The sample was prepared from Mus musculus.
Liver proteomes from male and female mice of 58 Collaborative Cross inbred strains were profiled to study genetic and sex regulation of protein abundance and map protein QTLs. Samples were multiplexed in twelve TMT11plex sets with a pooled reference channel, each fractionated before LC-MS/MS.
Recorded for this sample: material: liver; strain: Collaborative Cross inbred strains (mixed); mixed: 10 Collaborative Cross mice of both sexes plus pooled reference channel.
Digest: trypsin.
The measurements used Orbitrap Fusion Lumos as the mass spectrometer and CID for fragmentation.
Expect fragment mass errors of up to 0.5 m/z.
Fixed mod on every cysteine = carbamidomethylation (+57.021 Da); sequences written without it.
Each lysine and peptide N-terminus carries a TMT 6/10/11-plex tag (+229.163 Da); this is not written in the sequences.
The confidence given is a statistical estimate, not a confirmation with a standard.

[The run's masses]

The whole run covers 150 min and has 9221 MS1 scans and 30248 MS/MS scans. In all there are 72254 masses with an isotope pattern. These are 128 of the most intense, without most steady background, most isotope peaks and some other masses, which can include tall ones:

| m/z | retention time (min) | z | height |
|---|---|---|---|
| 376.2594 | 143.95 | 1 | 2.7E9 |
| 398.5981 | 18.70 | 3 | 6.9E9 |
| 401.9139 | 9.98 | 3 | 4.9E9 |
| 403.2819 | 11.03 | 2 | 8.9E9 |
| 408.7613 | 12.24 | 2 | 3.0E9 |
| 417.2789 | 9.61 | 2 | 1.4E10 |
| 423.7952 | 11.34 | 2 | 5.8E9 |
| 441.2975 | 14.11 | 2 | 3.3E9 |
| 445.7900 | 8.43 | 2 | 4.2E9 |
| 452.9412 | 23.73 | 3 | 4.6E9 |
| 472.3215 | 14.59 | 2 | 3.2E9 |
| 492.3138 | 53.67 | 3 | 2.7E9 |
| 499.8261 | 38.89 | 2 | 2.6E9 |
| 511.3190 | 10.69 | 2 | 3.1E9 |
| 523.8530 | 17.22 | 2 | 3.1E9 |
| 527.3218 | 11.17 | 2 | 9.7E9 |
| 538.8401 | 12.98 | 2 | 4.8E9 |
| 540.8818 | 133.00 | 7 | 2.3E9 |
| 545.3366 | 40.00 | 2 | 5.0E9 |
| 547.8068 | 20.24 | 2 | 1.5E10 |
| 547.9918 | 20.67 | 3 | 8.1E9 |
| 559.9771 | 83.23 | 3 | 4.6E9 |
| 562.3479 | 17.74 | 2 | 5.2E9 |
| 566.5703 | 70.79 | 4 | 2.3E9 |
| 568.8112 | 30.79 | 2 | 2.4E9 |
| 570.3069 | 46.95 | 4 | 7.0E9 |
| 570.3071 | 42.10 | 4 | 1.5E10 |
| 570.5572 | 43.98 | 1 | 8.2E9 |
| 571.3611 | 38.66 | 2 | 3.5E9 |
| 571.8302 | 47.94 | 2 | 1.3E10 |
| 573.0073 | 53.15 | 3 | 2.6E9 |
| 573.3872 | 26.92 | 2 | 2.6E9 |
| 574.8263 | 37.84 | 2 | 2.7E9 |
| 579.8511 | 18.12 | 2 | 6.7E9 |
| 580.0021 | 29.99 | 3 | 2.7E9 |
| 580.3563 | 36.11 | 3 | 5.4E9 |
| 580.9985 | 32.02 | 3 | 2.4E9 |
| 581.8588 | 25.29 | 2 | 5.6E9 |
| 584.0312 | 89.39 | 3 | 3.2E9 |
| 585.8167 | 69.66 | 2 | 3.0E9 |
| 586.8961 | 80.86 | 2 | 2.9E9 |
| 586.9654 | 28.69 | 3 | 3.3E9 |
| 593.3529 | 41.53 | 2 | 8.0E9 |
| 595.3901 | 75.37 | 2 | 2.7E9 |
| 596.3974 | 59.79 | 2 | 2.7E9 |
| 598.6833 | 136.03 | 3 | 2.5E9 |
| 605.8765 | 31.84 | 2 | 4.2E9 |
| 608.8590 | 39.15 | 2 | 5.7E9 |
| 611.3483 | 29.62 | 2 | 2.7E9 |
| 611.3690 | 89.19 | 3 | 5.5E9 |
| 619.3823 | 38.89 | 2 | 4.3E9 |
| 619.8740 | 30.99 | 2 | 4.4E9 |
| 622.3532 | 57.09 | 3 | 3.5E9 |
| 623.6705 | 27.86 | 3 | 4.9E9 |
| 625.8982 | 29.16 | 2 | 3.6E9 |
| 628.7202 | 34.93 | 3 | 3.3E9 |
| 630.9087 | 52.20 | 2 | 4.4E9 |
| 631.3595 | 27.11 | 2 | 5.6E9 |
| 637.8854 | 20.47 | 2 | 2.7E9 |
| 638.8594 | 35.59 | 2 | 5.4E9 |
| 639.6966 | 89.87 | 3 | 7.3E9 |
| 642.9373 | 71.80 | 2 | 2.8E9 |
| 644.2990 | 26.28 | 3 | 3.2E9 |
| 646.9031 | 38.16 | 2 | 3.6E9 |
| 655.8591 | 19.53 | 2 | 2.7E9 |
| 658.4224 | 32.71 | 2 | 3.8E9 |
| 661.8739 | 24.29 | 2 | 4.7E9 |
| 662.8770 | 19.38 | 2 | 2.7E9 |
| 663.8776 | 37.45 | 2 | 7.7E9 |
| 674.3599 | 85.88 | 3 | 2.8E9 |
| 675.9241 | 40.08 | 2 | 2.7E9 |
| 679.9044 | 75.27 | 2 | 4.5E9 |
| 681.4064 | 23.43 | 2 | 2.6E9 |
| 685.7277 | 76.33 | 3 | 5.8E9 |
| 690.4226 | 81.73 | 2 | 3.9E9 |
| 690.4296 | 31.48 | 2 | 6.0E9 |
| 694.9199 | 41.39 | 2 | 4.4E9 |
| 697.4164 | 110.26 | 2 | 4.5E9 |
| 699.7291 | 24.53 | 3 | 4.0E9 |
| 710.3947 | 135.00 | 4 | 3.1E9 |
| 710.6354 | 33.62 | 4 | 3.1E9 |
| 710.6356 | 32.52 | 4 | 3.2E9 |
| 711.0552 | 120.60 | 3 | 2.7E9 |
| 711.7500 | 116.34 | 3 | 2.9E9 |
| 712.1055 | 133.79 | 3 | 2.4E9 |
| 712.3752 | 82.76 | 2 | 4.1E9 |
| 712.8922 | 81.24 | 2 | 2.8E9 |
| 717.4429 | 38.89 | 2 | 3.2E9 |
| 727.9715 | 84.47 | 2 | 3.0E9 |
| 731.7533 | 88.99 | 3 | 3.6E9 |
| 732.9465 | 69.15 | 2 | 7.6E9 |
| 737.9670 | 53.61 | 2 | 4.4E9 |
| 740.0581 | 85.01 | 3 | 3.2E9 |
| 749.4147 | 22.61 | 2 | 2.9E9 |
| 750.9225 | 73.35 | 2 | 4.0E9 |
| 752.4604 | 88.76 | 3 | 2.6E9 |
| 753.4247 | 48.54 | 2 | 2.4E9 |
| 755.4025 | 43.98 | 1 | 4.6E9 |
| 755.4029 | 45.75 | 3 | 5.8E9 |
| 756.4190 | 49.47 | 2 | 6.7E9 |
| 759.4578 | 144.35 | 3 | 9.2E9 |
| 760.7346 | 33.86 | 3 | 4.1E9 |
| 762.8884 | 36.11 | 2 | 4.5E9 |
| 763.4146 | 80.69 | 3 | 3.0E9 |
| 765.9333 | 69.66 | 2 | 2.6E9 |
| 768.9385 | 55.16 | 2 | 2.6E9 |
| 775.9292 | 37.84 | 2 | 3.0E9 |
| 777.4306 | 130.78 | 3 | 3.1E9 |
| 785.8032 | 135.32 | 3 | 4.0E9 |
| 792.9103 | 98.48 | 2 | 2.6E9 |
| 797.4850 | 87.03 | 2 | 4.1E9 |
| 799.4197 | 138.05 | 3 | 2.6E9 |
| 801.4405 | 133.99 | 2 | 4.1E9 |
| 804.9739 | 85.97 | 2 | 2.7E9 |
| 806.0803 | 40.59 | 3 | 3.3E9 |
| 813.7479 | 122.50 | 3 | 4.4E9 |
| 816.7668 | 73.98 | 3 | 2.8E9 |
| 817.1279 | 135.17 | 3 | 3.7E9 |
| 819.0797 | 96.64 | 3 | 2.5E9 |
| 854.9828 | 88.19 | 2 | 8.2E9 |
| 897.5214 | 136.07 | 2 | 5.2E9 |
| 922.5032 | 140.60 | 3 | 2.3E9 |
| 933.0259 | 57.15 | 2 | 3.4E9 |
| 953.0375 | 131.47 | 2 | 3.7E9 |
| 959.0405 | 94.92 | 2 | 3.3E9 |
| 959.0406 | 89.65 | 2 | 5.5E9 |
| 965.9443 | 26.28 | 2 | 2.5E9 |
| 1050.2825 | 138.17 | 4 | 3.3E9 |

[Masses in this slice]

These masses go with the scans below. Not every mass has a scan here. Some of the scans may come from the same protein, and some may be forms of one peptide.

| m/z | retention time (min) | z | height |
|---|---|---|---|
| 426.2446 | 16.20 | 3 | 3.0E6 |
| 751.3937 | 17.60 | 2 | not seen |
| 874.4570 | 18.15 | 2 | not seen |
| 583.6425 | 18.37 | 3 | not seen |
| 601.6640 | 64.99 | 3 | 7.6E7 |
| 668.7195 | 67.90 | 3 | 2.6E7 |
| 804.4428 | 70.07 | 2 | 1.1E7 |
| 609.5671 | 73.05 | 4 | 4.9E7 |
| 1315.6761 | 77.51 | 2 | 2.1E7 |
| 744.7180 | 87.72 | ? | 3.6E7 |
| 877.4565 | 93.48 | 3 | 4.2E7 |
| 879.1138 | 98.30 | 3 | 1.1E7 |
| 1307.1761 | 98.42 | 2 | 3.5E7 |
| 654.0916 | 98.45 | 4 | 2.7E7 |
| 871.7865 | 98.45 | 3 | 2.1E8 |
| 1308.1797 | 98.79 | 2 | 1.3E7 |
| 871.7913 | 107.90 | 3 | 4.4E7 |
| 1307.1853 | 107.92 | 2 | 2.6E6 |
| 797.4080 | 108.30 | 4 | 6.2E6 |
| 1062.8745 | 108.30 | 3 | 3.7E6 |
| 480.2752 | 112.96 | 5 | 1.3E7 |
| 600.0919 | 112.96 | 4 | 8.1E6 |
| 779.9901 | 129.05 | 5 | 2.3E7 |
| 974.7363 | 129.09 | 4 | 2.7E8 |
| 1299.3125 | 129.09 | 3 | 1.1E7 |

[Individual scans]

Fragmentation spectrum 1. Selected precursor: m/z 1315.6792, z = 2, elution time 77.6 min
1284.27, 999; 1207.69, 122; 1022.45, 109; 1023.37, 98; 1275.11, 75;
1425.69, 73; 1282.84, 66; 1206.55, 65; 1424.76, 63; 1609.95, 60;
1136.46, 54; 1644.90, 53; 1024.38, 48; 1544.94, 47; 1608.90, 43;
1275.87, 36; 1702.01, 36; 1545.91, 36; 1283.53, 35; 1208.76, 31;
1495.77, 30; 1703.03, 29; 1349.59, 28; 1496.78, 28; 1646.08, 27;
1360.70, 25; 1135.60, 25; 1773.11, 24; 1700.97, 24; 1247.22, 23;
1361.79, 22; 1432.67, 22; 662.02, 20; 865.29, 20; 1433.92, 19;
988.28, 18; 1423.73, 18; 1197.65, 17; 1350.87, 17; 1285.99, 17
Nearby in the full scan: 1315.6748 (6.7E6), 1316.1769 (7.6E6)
Top hit: SFCSM[+15.9949]AGPN[+0.9840]LIAIGSSESAQK
ID confidence: possible, 45%
Competing matches: SFCSM[+15.9949]AGPNLIAIGSSESAQK at M+1 (unlikely, 30%); something else (unlikely, 25%)
Source protein: N(G),N(G)-dimethylarginine dimethylaminohydrolase 1 (Ddah1, Q9CWS0), if the peptide is right
Fragment matches for the first candidate: 1022.45 = y8+ | 1135.60 = y9+ | 1424.76 = b11+ | 1495.77 = b12+ | 1496.78 = b12+ isotope | 1608.90 = b13+ | 1644.90 = y14+ | 1646.08 = y14+ isotope | 1702.01 = y15+ | 1703.03 = y15+ isotope | 1773.11 = y16+

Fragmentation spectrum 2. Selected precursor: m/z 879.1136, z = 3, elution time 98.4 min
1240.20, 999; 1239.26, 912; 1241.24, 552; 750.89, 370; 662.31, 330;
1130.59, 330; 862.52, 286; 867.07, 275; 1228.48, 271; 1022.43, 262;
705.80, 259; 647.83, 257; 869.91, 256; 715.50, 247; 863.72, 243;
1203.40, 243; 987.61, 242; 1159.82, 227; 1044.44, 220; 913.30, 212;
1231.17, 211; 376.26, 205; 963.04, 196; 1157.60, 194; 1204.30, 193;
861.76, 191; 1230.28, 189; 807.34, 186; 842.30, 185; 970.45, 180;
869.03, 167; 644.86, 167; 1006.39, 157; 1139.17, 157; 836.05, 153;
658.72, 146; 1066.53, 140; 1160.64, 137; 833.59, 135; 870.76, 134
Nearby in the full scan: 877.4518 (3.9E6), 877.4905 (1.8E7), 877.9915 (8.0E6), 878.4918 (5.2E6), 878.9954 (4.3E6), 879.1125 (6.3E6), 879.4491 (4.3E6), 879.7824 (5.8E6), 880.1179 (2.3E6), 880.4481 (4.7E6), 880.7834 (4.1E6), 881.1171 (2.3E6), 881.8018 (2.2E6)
Top hit: SFCSMAGPNLIAIGSSESAQK + a sodium ion in place of a proton (+21.982 Da) (site open)
ID confidence: probable, 90%
Source protein: N(G),N(G)-dimethylarginine dimethylaminohydrolase 1 (Ddah1, Q9CWS0)
Fragment matches: 376.26 = y1+ | 647.83 = b10++ | 662.31 = y4+ | 833.59 = y14++ | 842.30 = b5+ | 861.76 = y15++ | 913.30 = b6+ | 963.04 = y17++ | 970.45 = b7+ or y7-NH3+ | 987.61 = b17++ or y7+ | 1006.39 = y18++ | 1044.44 = y8+ | 1066.53 = b19++ | 1130.59 = b20++ | 1157.60 = y9+ | 1159.82 = y20++ | 1228.48 = y10+

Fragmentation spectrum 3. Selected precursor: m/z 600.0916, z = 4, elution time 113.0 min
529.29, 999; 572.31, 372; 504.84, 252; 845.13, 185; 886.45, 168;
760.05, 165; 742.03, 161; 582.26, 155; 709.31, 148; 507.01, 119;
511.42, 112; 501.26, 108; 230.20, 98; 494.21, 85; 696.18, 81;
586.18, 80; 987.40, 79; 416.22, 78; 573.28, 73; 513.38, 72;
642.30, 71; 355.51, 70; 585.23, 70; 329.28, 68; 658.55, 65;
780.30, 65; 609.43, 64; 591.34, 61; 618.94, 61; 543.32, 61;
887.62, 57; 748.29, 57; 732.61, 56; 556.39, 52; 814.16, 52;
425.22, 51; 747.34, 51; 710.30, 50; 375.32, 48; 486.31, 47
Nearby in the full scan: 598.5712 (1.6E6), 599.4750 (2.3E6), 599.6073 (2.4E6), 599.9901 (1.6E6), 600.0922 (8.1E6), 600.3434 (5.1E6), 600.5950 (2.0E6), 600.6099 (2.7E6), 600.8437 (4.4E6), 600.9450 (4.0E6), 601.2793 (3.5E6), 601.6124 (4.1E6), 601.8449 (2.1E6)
Top hit: GLLEEDFQKVAHFIHR
ID confidence: confident, 99%
Source protein: Serine hydroxymethyltransferase, cytosolic (Shmt1, P50431)
Fragment matches: 425.22 = y3+ | 504.84 = y10+++ | 513.38 = b3+ | 572.31 = y4+ | 573.28 = y4+ isotope | 618.94 = y8++ | 642.30 = b4+ | 696.18 = b14+++ | 709.31 = y5+ | 710.30 = y5+ isotope | 742.03 = b15+++ | 760.05 = b9++ | 780.30 = y6+ | 814.16 = y11++ | 845.13 = b11++ | 886.45 = b6+ | 887.62 = b6+ isotope

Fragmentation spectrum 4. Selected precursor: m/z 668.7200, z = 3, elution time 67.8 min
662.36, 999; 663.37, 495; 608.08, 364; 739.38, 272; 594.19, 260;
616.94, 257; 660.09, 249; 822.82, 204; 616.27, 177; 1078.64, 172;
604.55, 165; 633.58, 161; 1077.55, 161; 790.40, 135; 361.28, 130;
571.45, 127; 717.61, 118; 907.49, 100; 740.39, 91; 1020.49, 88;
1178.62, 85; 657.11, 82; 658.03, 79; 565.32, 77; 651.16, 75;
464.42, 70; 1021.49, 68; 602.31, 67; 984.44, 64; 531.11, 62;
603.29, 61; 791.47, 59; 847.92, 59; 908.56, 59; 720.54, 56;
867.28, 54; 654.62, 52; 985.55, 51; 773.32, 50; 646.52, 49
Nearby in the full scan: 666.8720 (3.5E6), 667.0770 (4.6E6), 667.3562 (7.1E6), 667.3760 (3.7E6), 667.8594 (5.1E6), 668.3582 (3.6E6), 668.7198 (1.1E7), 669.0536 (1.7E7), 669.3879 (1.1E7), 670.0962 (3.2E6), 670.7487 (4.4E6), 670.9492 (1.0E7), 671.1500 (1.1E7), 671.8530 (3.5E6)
Top hit: MPLPAPALGHQPPPVPR
ID confidence: confident, 99%
Source protein: YLP motif-containing protein 1 (Ylpm1, D3YWX2)
Fragment matches: 464.42 = y8++ | 565.32 = y5+ | 571.45 = b3+ | 608.08 = b10++ | 633.58 = y12++ | 662.36 = y6+ | 663.37 = y6+ isotope | 717.61 = y14++ | 720.54 = b12++ | 739.38 = b5+ | 740.39 = b5+ isotope | 790.40 = y7+ | 791.47 = y7+ isotope | 822.82 = y16++ | 907.49 = b7+ | 908.56 = b7+ isotope | 984.44 = y9+ | 985.55 = y9+ isotope | 1020.49 = b8+ | 1021.49 = b8+ isotope | 1077.55 = b9+

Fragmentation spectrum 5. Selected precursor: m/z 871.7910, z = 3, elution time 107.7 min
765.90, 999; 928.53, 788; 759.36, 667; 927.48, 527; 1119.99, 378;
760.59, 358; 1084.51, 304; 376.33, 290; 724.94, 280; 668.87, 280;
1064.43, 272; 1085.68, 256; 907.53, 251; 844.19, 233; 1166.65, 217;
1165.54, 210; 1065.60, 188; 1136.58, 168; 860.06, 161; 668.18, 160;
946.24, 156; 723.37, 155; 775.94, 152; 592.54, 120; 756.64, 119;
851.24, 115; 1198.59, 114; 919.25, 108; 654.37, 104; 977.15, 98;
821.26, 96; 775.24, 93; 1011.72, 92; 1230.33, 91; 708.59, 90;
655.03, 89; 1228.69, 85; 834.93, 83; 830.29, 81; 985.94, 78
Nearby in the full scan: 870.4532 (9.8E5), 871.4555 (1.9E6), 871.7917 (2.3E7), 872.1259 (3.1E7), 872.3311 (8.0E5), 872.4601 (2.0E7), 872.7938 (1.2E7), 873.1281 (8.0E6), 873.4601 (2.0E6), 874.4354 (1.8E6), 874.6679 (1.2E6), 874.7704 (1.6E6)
Top hit: IMGLDLPDGGHLTHGFMTDK
ID confidence: confident, 99%
Source protein: Serine hydroxymethyltransferase, cytosolic (Shmt1, P50431)
Fragment matches: 376.33 = y1+ | 668.18 = b11++ | 708.59 = y10++ or b18+++ | 723.37 = y4+ | 724.94 = b12++ | 759.36 = b5+ | 775.24 = b13++ | 834.93 = b14-H2O++ | 844.19 = b14++ | 927.48 = y6+ | 946.24 = b16++ | 985.94 = y16++ | 1011.72 = b17++ | 1064.43 = y7+ | 1065.60 = y7+ isotope | 1084.51 = b8+ | 1085.68 = b8+ isotope | 1119.99 = b19++ | 1165.54 = y8+ | 1198.59 = b10+

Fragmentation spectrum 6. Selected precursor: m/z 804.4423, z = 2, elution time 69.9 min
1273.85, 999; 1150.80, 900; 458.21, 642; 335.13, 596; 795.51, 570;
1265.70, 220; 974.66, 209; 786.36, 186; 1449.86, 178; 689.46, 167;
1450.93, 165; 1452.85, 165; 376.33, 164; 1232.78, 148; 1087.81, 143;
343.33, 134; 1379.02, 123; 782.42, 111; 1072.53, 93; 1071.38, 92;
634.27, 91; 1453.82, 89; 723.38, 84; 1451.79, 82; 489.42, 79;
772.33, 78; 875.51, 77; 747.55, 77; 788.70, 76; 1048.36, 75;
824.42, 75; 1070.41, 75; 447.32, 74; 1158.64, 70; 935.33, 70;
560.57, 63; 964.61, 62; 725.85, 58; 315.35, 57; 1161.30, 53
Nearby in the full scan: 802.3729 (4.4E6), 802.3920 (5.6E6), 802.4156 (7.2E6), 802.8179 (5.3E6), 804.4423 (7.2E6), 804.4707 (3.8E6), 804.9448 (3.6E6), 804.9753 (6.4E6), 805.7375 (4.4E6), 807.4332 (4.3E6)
Top hit: IYQLQVLAN[+0.9840]CR
ID confidence: confident, 99%
Source protein: Serine hydroxymethyltransferase, cytosolic (Shmt1, P50431)
Fragment matches: 315.35 = a1+ | 335.13 = y2+ | 343.33 = b1+ | 489.42 = b2-NH3+ | 634.27 = y5+ | 747.55 = b4+ | 795.51 = precursor-H2O++ | 875.51 = b5+ | 974.66 = y8+ or b6+ | 1087.81 = b7+ | 1158.64 = b8+ | 1265.70 = y10+ | 1273.85 = b9+

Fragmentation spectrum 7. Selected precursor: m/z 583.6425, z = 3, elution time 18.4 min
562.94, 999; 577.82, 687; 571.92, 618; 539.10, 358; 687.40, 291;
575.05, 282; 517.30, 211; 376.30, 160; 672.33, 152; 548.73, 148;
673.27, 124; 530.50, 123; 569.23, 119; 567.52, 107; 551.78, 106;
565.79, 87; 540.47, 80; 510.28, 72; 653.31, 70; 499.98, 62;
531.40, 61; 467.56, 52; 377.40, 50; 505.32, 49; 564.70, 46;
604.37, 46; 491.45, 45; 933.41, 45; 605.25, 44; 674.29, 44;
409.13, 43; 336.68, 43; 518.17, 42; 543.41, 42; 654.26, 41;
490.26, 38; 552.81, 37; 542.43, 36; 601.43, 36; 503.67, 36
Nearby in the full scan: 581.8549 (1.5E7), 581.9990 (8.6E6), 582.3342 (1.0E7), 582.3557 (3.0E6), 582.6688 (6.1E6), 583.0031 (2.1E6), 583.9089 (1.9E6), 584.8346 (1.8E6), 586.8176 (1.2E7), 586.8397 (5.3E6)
Top hit: DQQAPYYNYK at M+1
ID confidence: confident, 99%
Source protein: Di-N-acetylchitobiase (Ctbs, Q8R242)
Fragment matches: 376.30 = y1+ | 377.40 = y1+ isotope | 490.26 = y5++ | 539.10 = y2+ or y6++ | 548.73 = b7++ | 601.43 = b3+ | 653.31 = y3+ | 672.33 = b4+

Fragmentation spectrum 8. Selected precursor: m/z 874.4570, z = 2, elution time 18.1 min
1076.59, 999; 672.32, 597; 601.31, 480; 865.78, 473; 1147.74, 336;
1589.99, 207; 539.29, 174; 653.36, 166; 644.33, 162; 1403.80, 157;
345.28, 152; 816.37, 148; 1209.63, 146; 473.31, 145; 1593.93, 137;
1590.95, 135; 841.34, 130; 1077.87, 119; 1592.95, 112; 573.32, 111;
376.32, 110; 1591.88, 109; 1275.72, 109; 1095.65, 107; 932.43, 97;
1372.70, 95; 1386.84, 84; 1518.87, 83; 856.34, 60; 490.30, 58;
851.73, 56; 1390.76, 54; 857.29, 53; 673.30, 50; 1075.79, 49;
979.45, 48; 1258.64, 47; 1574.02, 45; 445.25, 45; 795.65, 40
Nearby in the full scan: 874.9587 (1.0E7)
Top hit: DQQAPYYNYK
ID confidence: confident, 99%
Source protein: Di-N-acetylchitobiase (Ctbs, Q8R242)
Fragment matches: 345.28 = b1+ | 376.32 = y1+ | 445.25 = a2+ | 473.31 = b2+ | 490.30 = y5++ | 539.29 = y2+ | 573.32 = a3+ | 601.31 = b3+ | 644.33 = a4+ | 653.36 = y3+ | 672.32 = b4+ | 673.30 = b4+ isotope | 816.37 = y4+ | 865.78 = precursor-H2O++ | 932.43 = b6+ | 979.45 = y5+ | 1076.59 = y6+ | 1095.65 = b7+ | 1147.74 = y7+ | 1209.63 = b8+ | 1258.64 = y8-NH3+ | 1275.72 = y8+ | 1372.70 = b9+ | 1403.80 = y9+

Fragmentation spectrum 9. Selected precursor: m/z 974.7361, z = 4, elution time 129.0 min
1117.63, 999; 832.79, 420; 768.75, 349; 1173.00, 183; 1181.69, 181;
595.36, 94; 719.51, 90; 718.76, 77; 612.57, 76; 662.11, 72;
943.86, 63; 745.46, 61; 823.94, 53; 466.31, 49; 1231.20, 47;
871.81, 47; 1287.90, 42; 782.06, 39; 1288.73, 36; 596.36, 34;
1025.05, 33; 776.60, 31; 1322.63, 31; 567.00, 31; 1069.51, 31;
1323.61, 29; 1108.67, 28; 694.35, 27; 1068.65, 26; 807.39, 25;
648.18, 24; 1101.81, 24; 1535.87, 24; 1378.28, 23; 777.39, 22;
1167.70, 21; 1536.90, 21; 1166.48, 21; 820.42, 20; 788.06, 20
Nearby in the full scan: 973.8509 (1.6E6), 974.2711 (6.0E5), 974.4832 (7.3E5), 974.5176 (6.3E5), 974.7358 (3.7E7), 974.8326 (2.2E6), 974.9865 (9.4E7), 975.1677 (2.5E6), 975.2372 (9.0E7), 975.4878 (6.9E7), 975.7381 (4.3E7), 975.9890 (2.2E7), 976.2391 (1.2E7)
Top hit: HLDPQCWGVNVQPYSGSPANFAVYTALVEPHGR
ID confidence: probable, 90%
Source protein: Serine hydroxymethyltransferase, cytosolic (Shmt1, P50431)
Fragment matches: 466.31 = y4+ | 595.36 = y5+ or b3+ | 662.11 = b9++ | 694.35 = y6+ | 768.75 = b11++ | 807.39 = y7+ | 820.42 = b5+ | 832.79 = b12++ | 943.86 = y18++ | 1068.65 = y20++ | 1166.48 = b7+ | 1173.00 = y22-NH3++ | 1287.90 = y24++ | 1322.63 = b9+ | 1323.61 = b9+ isotope | 1535.87 = b11+ | 1536.90 = b11+ isotope

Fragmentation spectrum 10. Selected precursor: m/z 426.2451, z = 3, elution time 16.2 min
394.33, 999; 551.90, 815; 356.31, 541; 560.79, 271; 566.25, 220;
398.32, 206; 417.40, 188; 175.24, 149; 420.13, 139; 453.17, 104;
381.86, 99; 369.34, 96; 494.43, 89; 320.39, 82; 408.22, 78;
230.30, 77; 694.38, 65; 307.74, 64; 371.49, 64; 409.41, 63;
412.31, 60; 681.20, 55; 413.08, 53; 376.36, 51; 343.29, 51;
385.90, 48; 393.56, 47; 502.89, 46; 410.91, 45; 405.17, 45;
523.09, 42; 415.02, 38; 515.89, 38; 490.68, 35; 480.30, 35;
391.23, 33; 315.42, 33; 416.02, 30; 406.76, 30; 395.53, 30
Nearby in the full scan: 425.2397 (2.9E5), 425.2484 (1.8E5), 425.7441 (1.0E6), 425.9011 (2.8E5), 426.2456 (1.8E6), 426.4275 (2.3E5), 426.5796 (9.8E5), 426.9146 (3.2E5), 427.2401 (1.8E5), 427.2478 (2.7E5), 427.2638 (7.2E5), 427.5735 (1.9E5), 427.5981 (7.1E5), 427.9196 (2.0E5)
Top hit: RPLDIYDR
ID confidence: confident, 99%
Source protein: YLP motif-containing protein 1 (Ylpm1, D3YWX2)
Fragment matches: 175.24 = y1+ | 356.31 = b4++ | 453.17 = y3+ | 494.43 = b6++ | 551.90 = b7++ | 566.25 = y4+ | 681.20 = y5+

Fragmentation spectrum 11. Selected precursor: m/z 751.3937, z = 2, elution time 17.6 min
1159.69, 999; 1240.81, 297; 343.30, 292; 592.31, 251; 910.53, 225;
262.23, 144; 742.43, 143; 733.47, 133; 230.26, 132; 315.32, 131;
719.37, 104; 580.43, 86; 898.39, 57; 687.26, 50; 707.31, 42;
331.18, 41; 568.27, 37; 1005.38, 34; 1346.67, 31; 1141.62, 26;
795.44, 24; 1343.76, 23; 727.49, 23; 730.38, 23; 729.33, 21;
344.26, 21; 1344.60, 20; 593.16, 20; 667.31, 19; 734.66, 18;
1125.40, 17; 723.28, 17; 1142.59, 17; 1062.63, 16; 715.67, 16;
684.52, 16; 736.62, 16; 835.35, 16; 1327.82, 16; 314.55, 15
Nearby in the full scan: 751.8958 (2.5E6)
Top hit: IPGGLQDSQDSR
ID confidence: confident, 99%
Source protein: YLP motif-containing protein 1 (Ylpm1, D3YWX2)
Fragment matches: 262.23 = y2+ | 315.32 = a1+ | 343.30 = b1+ | 580.43 = y11++ | 592.31 = y5+ | 593.16 = y5+ isotope | 707.31 = y6+ | 742.43 = precursor-H2O++ | 795.44 = b6+ | 910.53 = b7+ | 1005.38 = y9+ | 1141.62 = y11-H2O+ | 1159.69 = y11+ | 1240.81 = b10+

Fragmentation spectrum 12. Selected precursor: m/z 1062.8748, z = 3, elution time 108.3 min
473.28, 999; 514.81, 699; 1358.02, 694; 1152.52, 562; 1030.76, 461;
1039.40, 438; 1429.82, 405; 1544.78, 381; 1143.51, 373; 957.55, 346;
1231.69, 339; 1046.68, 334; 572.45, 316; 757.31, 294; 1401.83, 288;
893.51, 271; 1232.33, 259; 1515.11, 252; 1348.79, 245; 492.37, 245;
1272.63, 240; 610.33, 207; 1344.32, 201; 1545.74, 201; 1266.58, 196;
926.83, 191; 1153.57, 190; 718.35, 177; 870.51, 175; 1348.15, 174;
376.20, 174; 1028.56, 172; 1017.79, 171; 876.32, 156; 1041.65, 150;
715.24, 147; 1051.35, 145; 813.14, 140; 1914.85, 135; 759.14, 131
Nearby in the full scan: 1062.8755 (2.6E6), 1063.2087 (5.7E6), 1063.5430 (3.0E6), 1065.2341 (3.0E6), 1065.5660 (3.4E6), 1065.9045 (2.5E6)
Top hit: VYPETGYINYDQLEEN[+0.9840]ASLFHPK
ID confidence: confident, 99%
Source protein: Serine hydroxymethyltransferase, cytosolic (Shmt1, P50431)
Fragment matches: 376.20 = y1+ | 473.28 = y2+ | 492.37 = b2+ | 514.81 = y7++ | 572.45 = y8++ | 610.33 = y3+ | 715.24 = b10++ | 718.35 = b4+ | 757.31 = y4+ | 813.14 = y12-H2O++ | 870.51 = y5+ | 876.32 = b6+ | 893.51 = b13++ | 957.55 = y6+ | 1017.79 = y15++ | 1028.56 = y7+ | 1039.40 = b7+ | 1143.51 = y8+ | 1152.52 = b8+ | 1153.57 = b8+ isotope | 1266.58 = b9+ | 1272.63 = y9+ | 1348.15 = y21++ | 1358.02 = b21++ | 1401.83 = y10+ | 1429.82 = y22++ or b10+ | 1544.78 = b11+ | 1545.74 = b11+ isotope | 1914.85 = b14+

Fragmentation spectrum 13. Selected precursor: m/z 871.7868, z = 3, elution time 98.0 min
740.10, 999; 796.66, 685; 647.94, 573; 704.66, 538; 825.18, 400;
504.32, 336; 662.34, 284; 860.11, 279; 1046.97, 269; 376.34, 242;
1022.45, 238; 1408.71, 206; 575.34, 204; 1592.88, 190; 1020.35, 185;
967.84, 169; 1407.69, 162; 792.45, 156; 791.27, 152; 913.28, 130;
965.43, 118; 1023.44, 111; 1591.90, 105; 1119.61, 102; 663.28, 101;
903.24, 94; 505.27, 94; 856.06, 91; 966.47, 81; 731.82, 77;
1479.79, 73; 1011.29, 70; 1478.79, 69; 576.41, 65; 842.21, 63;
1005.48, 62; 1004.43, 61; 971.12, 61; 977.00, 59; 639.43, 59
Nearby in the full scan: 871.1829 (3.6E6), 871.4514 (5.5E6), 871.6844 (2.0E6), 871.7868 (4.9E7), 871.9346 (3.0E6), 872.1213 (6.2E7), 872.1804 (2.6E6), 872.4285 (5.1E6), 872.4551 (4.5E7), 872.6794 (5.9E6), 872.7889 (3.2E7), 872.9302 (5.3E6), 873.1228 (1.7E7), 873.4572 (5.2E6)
Relative to scan 2, the neutral mass is about 21.98 Da lighter. Shared peaks include scan 2's b6+, b10++, y1+ and y4+. Moved by the same mass, divided by the ion's charge: scan 2's b20++ to 1119.61, y8+ to 1022.45.
Top hit: SFCSMAGPNLIAIGSSESAQK
ID confidence: confident, 99%
Source protein: N(G),N(G)-dimethylarginine dimethylaminohydrolase 1 (Ddah1, Q9CWS0)
Fragment matches: 376.34 = y1+ | 504.32 = y2+ | 505.27 = y2+ isotope | 575.34 = y3+ | 576.41 = y3+ isotope | 647.94 = b10++ | 662.34 = y4+ | 663.28 = y4+ isotope | 704.66 = b11++ | 740.10 = b12++ | 791.27 = y5+ | 796.66 = b13++ | 825.18 = b14++ | 913.28 = b6+ | 965.43 = y7+ | 966.47 = y7+ isotope | 1004.43 = y8-H2O+ | 1005.48 = y8-NH3+ | 1020.35 = b18++ | 1022.45 = y8+ | 1023.44 = y8+ isotope | 1046.97 = b19-H2O++ or b19-NH3++ | 1119.61 = b20++ | 1407.69 = b11+ | 1478.79 = b12+ | 1479.79 = b12+ isotope | 1591.90 = b13+

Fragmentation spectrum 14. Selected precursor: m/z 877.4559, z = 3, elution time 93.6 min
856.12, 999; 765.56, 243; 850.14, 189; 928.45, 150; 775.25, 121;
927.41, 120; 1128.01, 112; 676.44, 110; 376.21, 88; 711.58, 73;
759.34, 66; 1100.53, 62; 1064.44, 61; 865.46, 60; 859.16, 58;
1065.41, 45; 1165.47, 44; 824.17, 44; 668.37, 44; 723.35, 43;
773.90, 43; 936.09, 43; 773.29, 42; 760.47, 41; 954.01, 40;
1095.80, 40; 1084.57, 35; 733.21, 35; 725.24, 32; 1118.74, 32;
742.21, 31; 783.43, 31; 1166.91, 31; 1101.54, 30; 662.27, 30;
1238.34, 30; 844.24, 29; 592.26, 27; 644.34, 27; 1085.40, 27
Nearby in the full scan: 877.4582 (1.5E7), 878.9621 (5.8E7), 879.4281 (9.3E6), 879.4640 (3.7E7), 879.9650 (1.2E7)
Top hit: IM[+15.9949]GLDLPDGGHLTHGFMTDK at M+1
ID confidence: likely, 80%
Competing matches: IMGLDLP[+15.9949]DGGHLTHGFMTDK at M+1 (unlikely, 5%)
Source protein: Serine hydroxymethyltransferase, cytosolic (Shmt1, P50431)
Fragment matches for the first candidate: 376.21 = y1+ | 592.26 = y3+ | 676.44 = b11++ | 723.35 = y4+ | 765.56 = y12++ | 775.25 = b5+ | 783.43 = b13++ | 927.41 = y6+ | 928.45 = y15++ | 954.01 = b16++ | 1064.44 = y7+ | 1065.41 = y7+ isotope | 1100.53 = b8+ | 1101.54 = b8+ isotope | 1128.01 = b19++ | 1165.47 = y8+

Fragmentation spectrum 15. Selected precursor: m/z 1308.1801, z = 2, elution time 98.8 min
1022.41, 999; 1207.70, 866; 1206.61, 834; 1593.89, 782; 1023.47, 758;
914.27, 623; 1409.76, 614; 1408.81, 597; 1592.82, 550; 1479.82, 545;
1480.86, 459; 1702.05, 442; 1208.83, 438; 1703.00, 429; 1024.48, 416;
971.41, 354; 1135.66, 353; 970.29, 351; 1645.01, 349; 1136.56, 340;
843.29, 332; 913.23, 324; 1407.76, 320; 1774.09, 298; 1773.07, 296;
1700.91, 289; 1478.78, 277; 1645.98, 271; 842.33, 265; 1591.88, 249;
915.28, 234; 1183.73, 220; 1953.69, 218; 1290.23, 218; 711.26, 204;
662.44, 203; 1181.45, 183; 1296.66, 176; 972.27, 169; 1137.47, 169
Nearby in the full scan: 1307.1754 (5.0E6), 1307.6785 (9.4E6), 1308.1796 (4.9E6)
Top hit: SFCSMAGPNLIAIGSSESAQK at M+2
ID confidence: probable, 90%
Source protein: N(G),N(G)-dimethylarginine dimethylaminohydrolase 1 (Ddah1, Q9CWS0)
Fragment matches: 662.44 = y4+ | 711.26 = b4+ | 842.33 = b5+ | 913.23 = b6+ | 970.29 = b7+ | 1022.41 = y8+ | 1023.47 = y8+ isotope | 1135.66 = y9+ | 1181.45 = b9+ | 1206.61 = y10+ | 1407.76 = b11+ | 1478.78 = b12+ | 1591.88 = b13+ | 1700.91 = y15+

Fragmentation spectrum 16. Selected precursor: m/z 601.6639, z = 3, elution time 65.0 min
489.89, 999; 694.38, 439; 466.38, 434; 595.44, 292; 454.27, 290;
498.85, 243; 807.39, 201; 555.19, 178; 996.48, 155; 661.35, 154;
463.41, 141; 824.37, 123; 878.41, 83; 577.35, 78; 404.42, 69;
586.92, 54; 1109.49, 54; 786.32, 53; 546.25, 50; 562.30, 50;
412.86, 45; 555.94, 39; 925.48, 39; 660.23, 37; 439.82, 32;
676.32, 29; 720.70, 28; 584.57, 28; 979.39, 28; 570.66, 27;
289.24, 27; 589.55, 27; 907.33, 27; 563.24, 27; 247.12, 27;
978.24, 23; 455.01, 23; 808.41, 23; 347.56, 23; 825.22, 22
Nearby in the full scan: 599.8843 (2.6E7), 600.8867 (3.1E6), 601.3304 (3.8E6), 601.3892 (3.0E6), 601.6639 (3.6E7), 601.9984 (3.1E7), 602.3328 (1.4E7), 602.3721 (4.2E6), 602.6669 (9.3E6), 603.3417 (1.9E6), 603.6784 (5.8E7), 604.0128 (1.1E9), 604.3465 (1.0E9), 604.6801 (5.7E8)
Relative to scan 9, the neutral mass is about 2092.95 Da lighter. The peaks in common include scan 9's y4+, y6+ and y7+.
Top hit: NFAVYTALVEPHGR
ID confidence: confident, 99%
Source protein: Serine hydroxymethyltransferase, cytosolic (Shmt1, P50431)
Fragment matches: 404.42 = y7++ | 439.82 = y8++ | 463.41 = b6++ | 466.38 = y4+ | 489.89 = b7-H2O++ | 498.85 = b7++ | 546.25 = b8-H2O++ | 555.19 = b8++ | 562.30 = b3+ | 577.35 = y5-H2O+ | 661.35 = b4+ | 676.32 = y6-H2O+ | 694.38 = y6+ | 786.32 = b12++ | 807.39 = y7+ | 808.41 = y7+ isotope | 824.37 = b5+ | 825.22 = b5+ isotope | 878.41 = y8+ | 925.48 = b6+ | 996.48 = b7+ | 1109.49 = b8+

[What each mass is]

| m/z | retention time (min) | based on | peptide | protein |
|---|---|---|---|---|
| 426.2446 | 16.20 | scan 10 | RPLDIYDR | Ylpm1 |
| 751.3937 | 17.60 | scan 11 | IPGGLQDSQDSR | Ylpm1 |
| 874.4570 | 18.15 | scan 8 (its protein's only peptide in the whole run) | DQQAPYYNYK | Ctbs (rests on one peptide) |
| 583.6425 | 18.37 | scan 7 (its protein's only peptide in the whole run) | DQQAPYYNYK at M+1 | Ctbs (rests on one peptide) |
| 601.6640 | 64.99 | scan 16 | NFAVYTALVEPHGR | Shmt1 |
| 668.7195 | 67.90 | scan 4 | MPLPAPALGHQPPPVPR | Ylpm1 |
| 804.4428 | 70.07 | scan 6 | IYQLQVLAN[+0.9840]CR | Shmt1 |
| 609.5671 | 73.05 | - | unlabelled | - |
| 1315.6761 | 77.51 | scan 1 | SFCSM[+15.9949]AGPN[+0.9840]LIAIGSSESAQK (only a guess) | Ddah1, if the peptide is right |
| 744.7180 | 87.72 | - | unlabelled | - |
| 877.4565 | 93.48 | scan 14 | IM[+15.9949]GLDLPDGGHLTHGFMTDK at M+1 (site uncertain) | Shmt1 |
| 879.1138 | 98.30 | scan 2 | SFCSMAGPNLIAIGSSESAQK with a sodium ion in place of a proton (+21.982 Da); the site is not settled | Ddah1 |
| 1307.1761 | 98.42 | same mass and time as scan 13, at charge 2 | SFCSMAGPNLIAIGSSESAQK | Ddah1 |
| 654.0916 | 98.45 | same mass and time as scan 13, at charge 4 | SFCSMAGPNLIAIGSSESAQK | Ddah1 |
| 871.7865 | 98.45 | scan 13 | SFCSMAGPNLIAIGSSESAQK | Ddah1 |
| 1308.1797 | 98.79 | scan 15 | SFCSMAGPNLIAIGSSESAQK at M+2 | Ddah1 |
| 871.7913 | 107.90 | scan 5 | IMGLDLPDGGHLTHGFMTDK | Shmt1 |
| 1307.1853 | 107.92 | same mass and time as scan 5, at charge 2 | IMGLDLPDGGHLTHGFMTDK | Shmt1 |
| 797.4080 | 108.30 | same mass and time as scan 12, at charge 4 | VYPETGYINYDQLEEN[+0.9840]ASLFHPK | Shmt1 |
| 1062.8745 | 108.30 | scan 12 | VYPETGYINYDQLEEN[+0.9840]ASLFHPK | Shmt1 |
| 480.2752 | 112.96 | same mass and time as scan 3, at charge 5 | GLLEEDFQKVAHFIHR | Shmt1 |
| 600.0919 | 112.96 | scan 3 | GLLEEDFQKVAHFIHR | Shmt1 |
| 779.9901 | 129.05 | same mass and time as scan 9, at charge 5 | HLDPQCWGVNVQPYSGSPANFAVYTALVEPHGR | Shmt1 |
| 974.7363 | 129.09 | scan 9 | HLDPQCWGVNVQPYSGSPANFAVYTALVEPHGR | Shmt1 |
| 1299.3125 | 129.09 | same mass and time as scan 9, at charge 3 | HLDPQCWGVNVQPYSGSPANFAVYTALVEPHGR | Shmt1 |

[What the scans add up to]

- Scans 3, 5, 6, 9, 12, 14 and 16: 6 peptides of Serine hydroxymethyltransferase, cytosolic (Shmt1, P50431). These scans cover residues 99-151, 168-190, 320-330 and 406-421 of its 478 residues.
- Scans 4, 10 and 11: 3 peptides of YLP motif-containing protein 1 (Ylpm1, D3YWX2). These scans cover residues 1089-1100, 1290-1297 and 1786-1802 of its 2139 residues.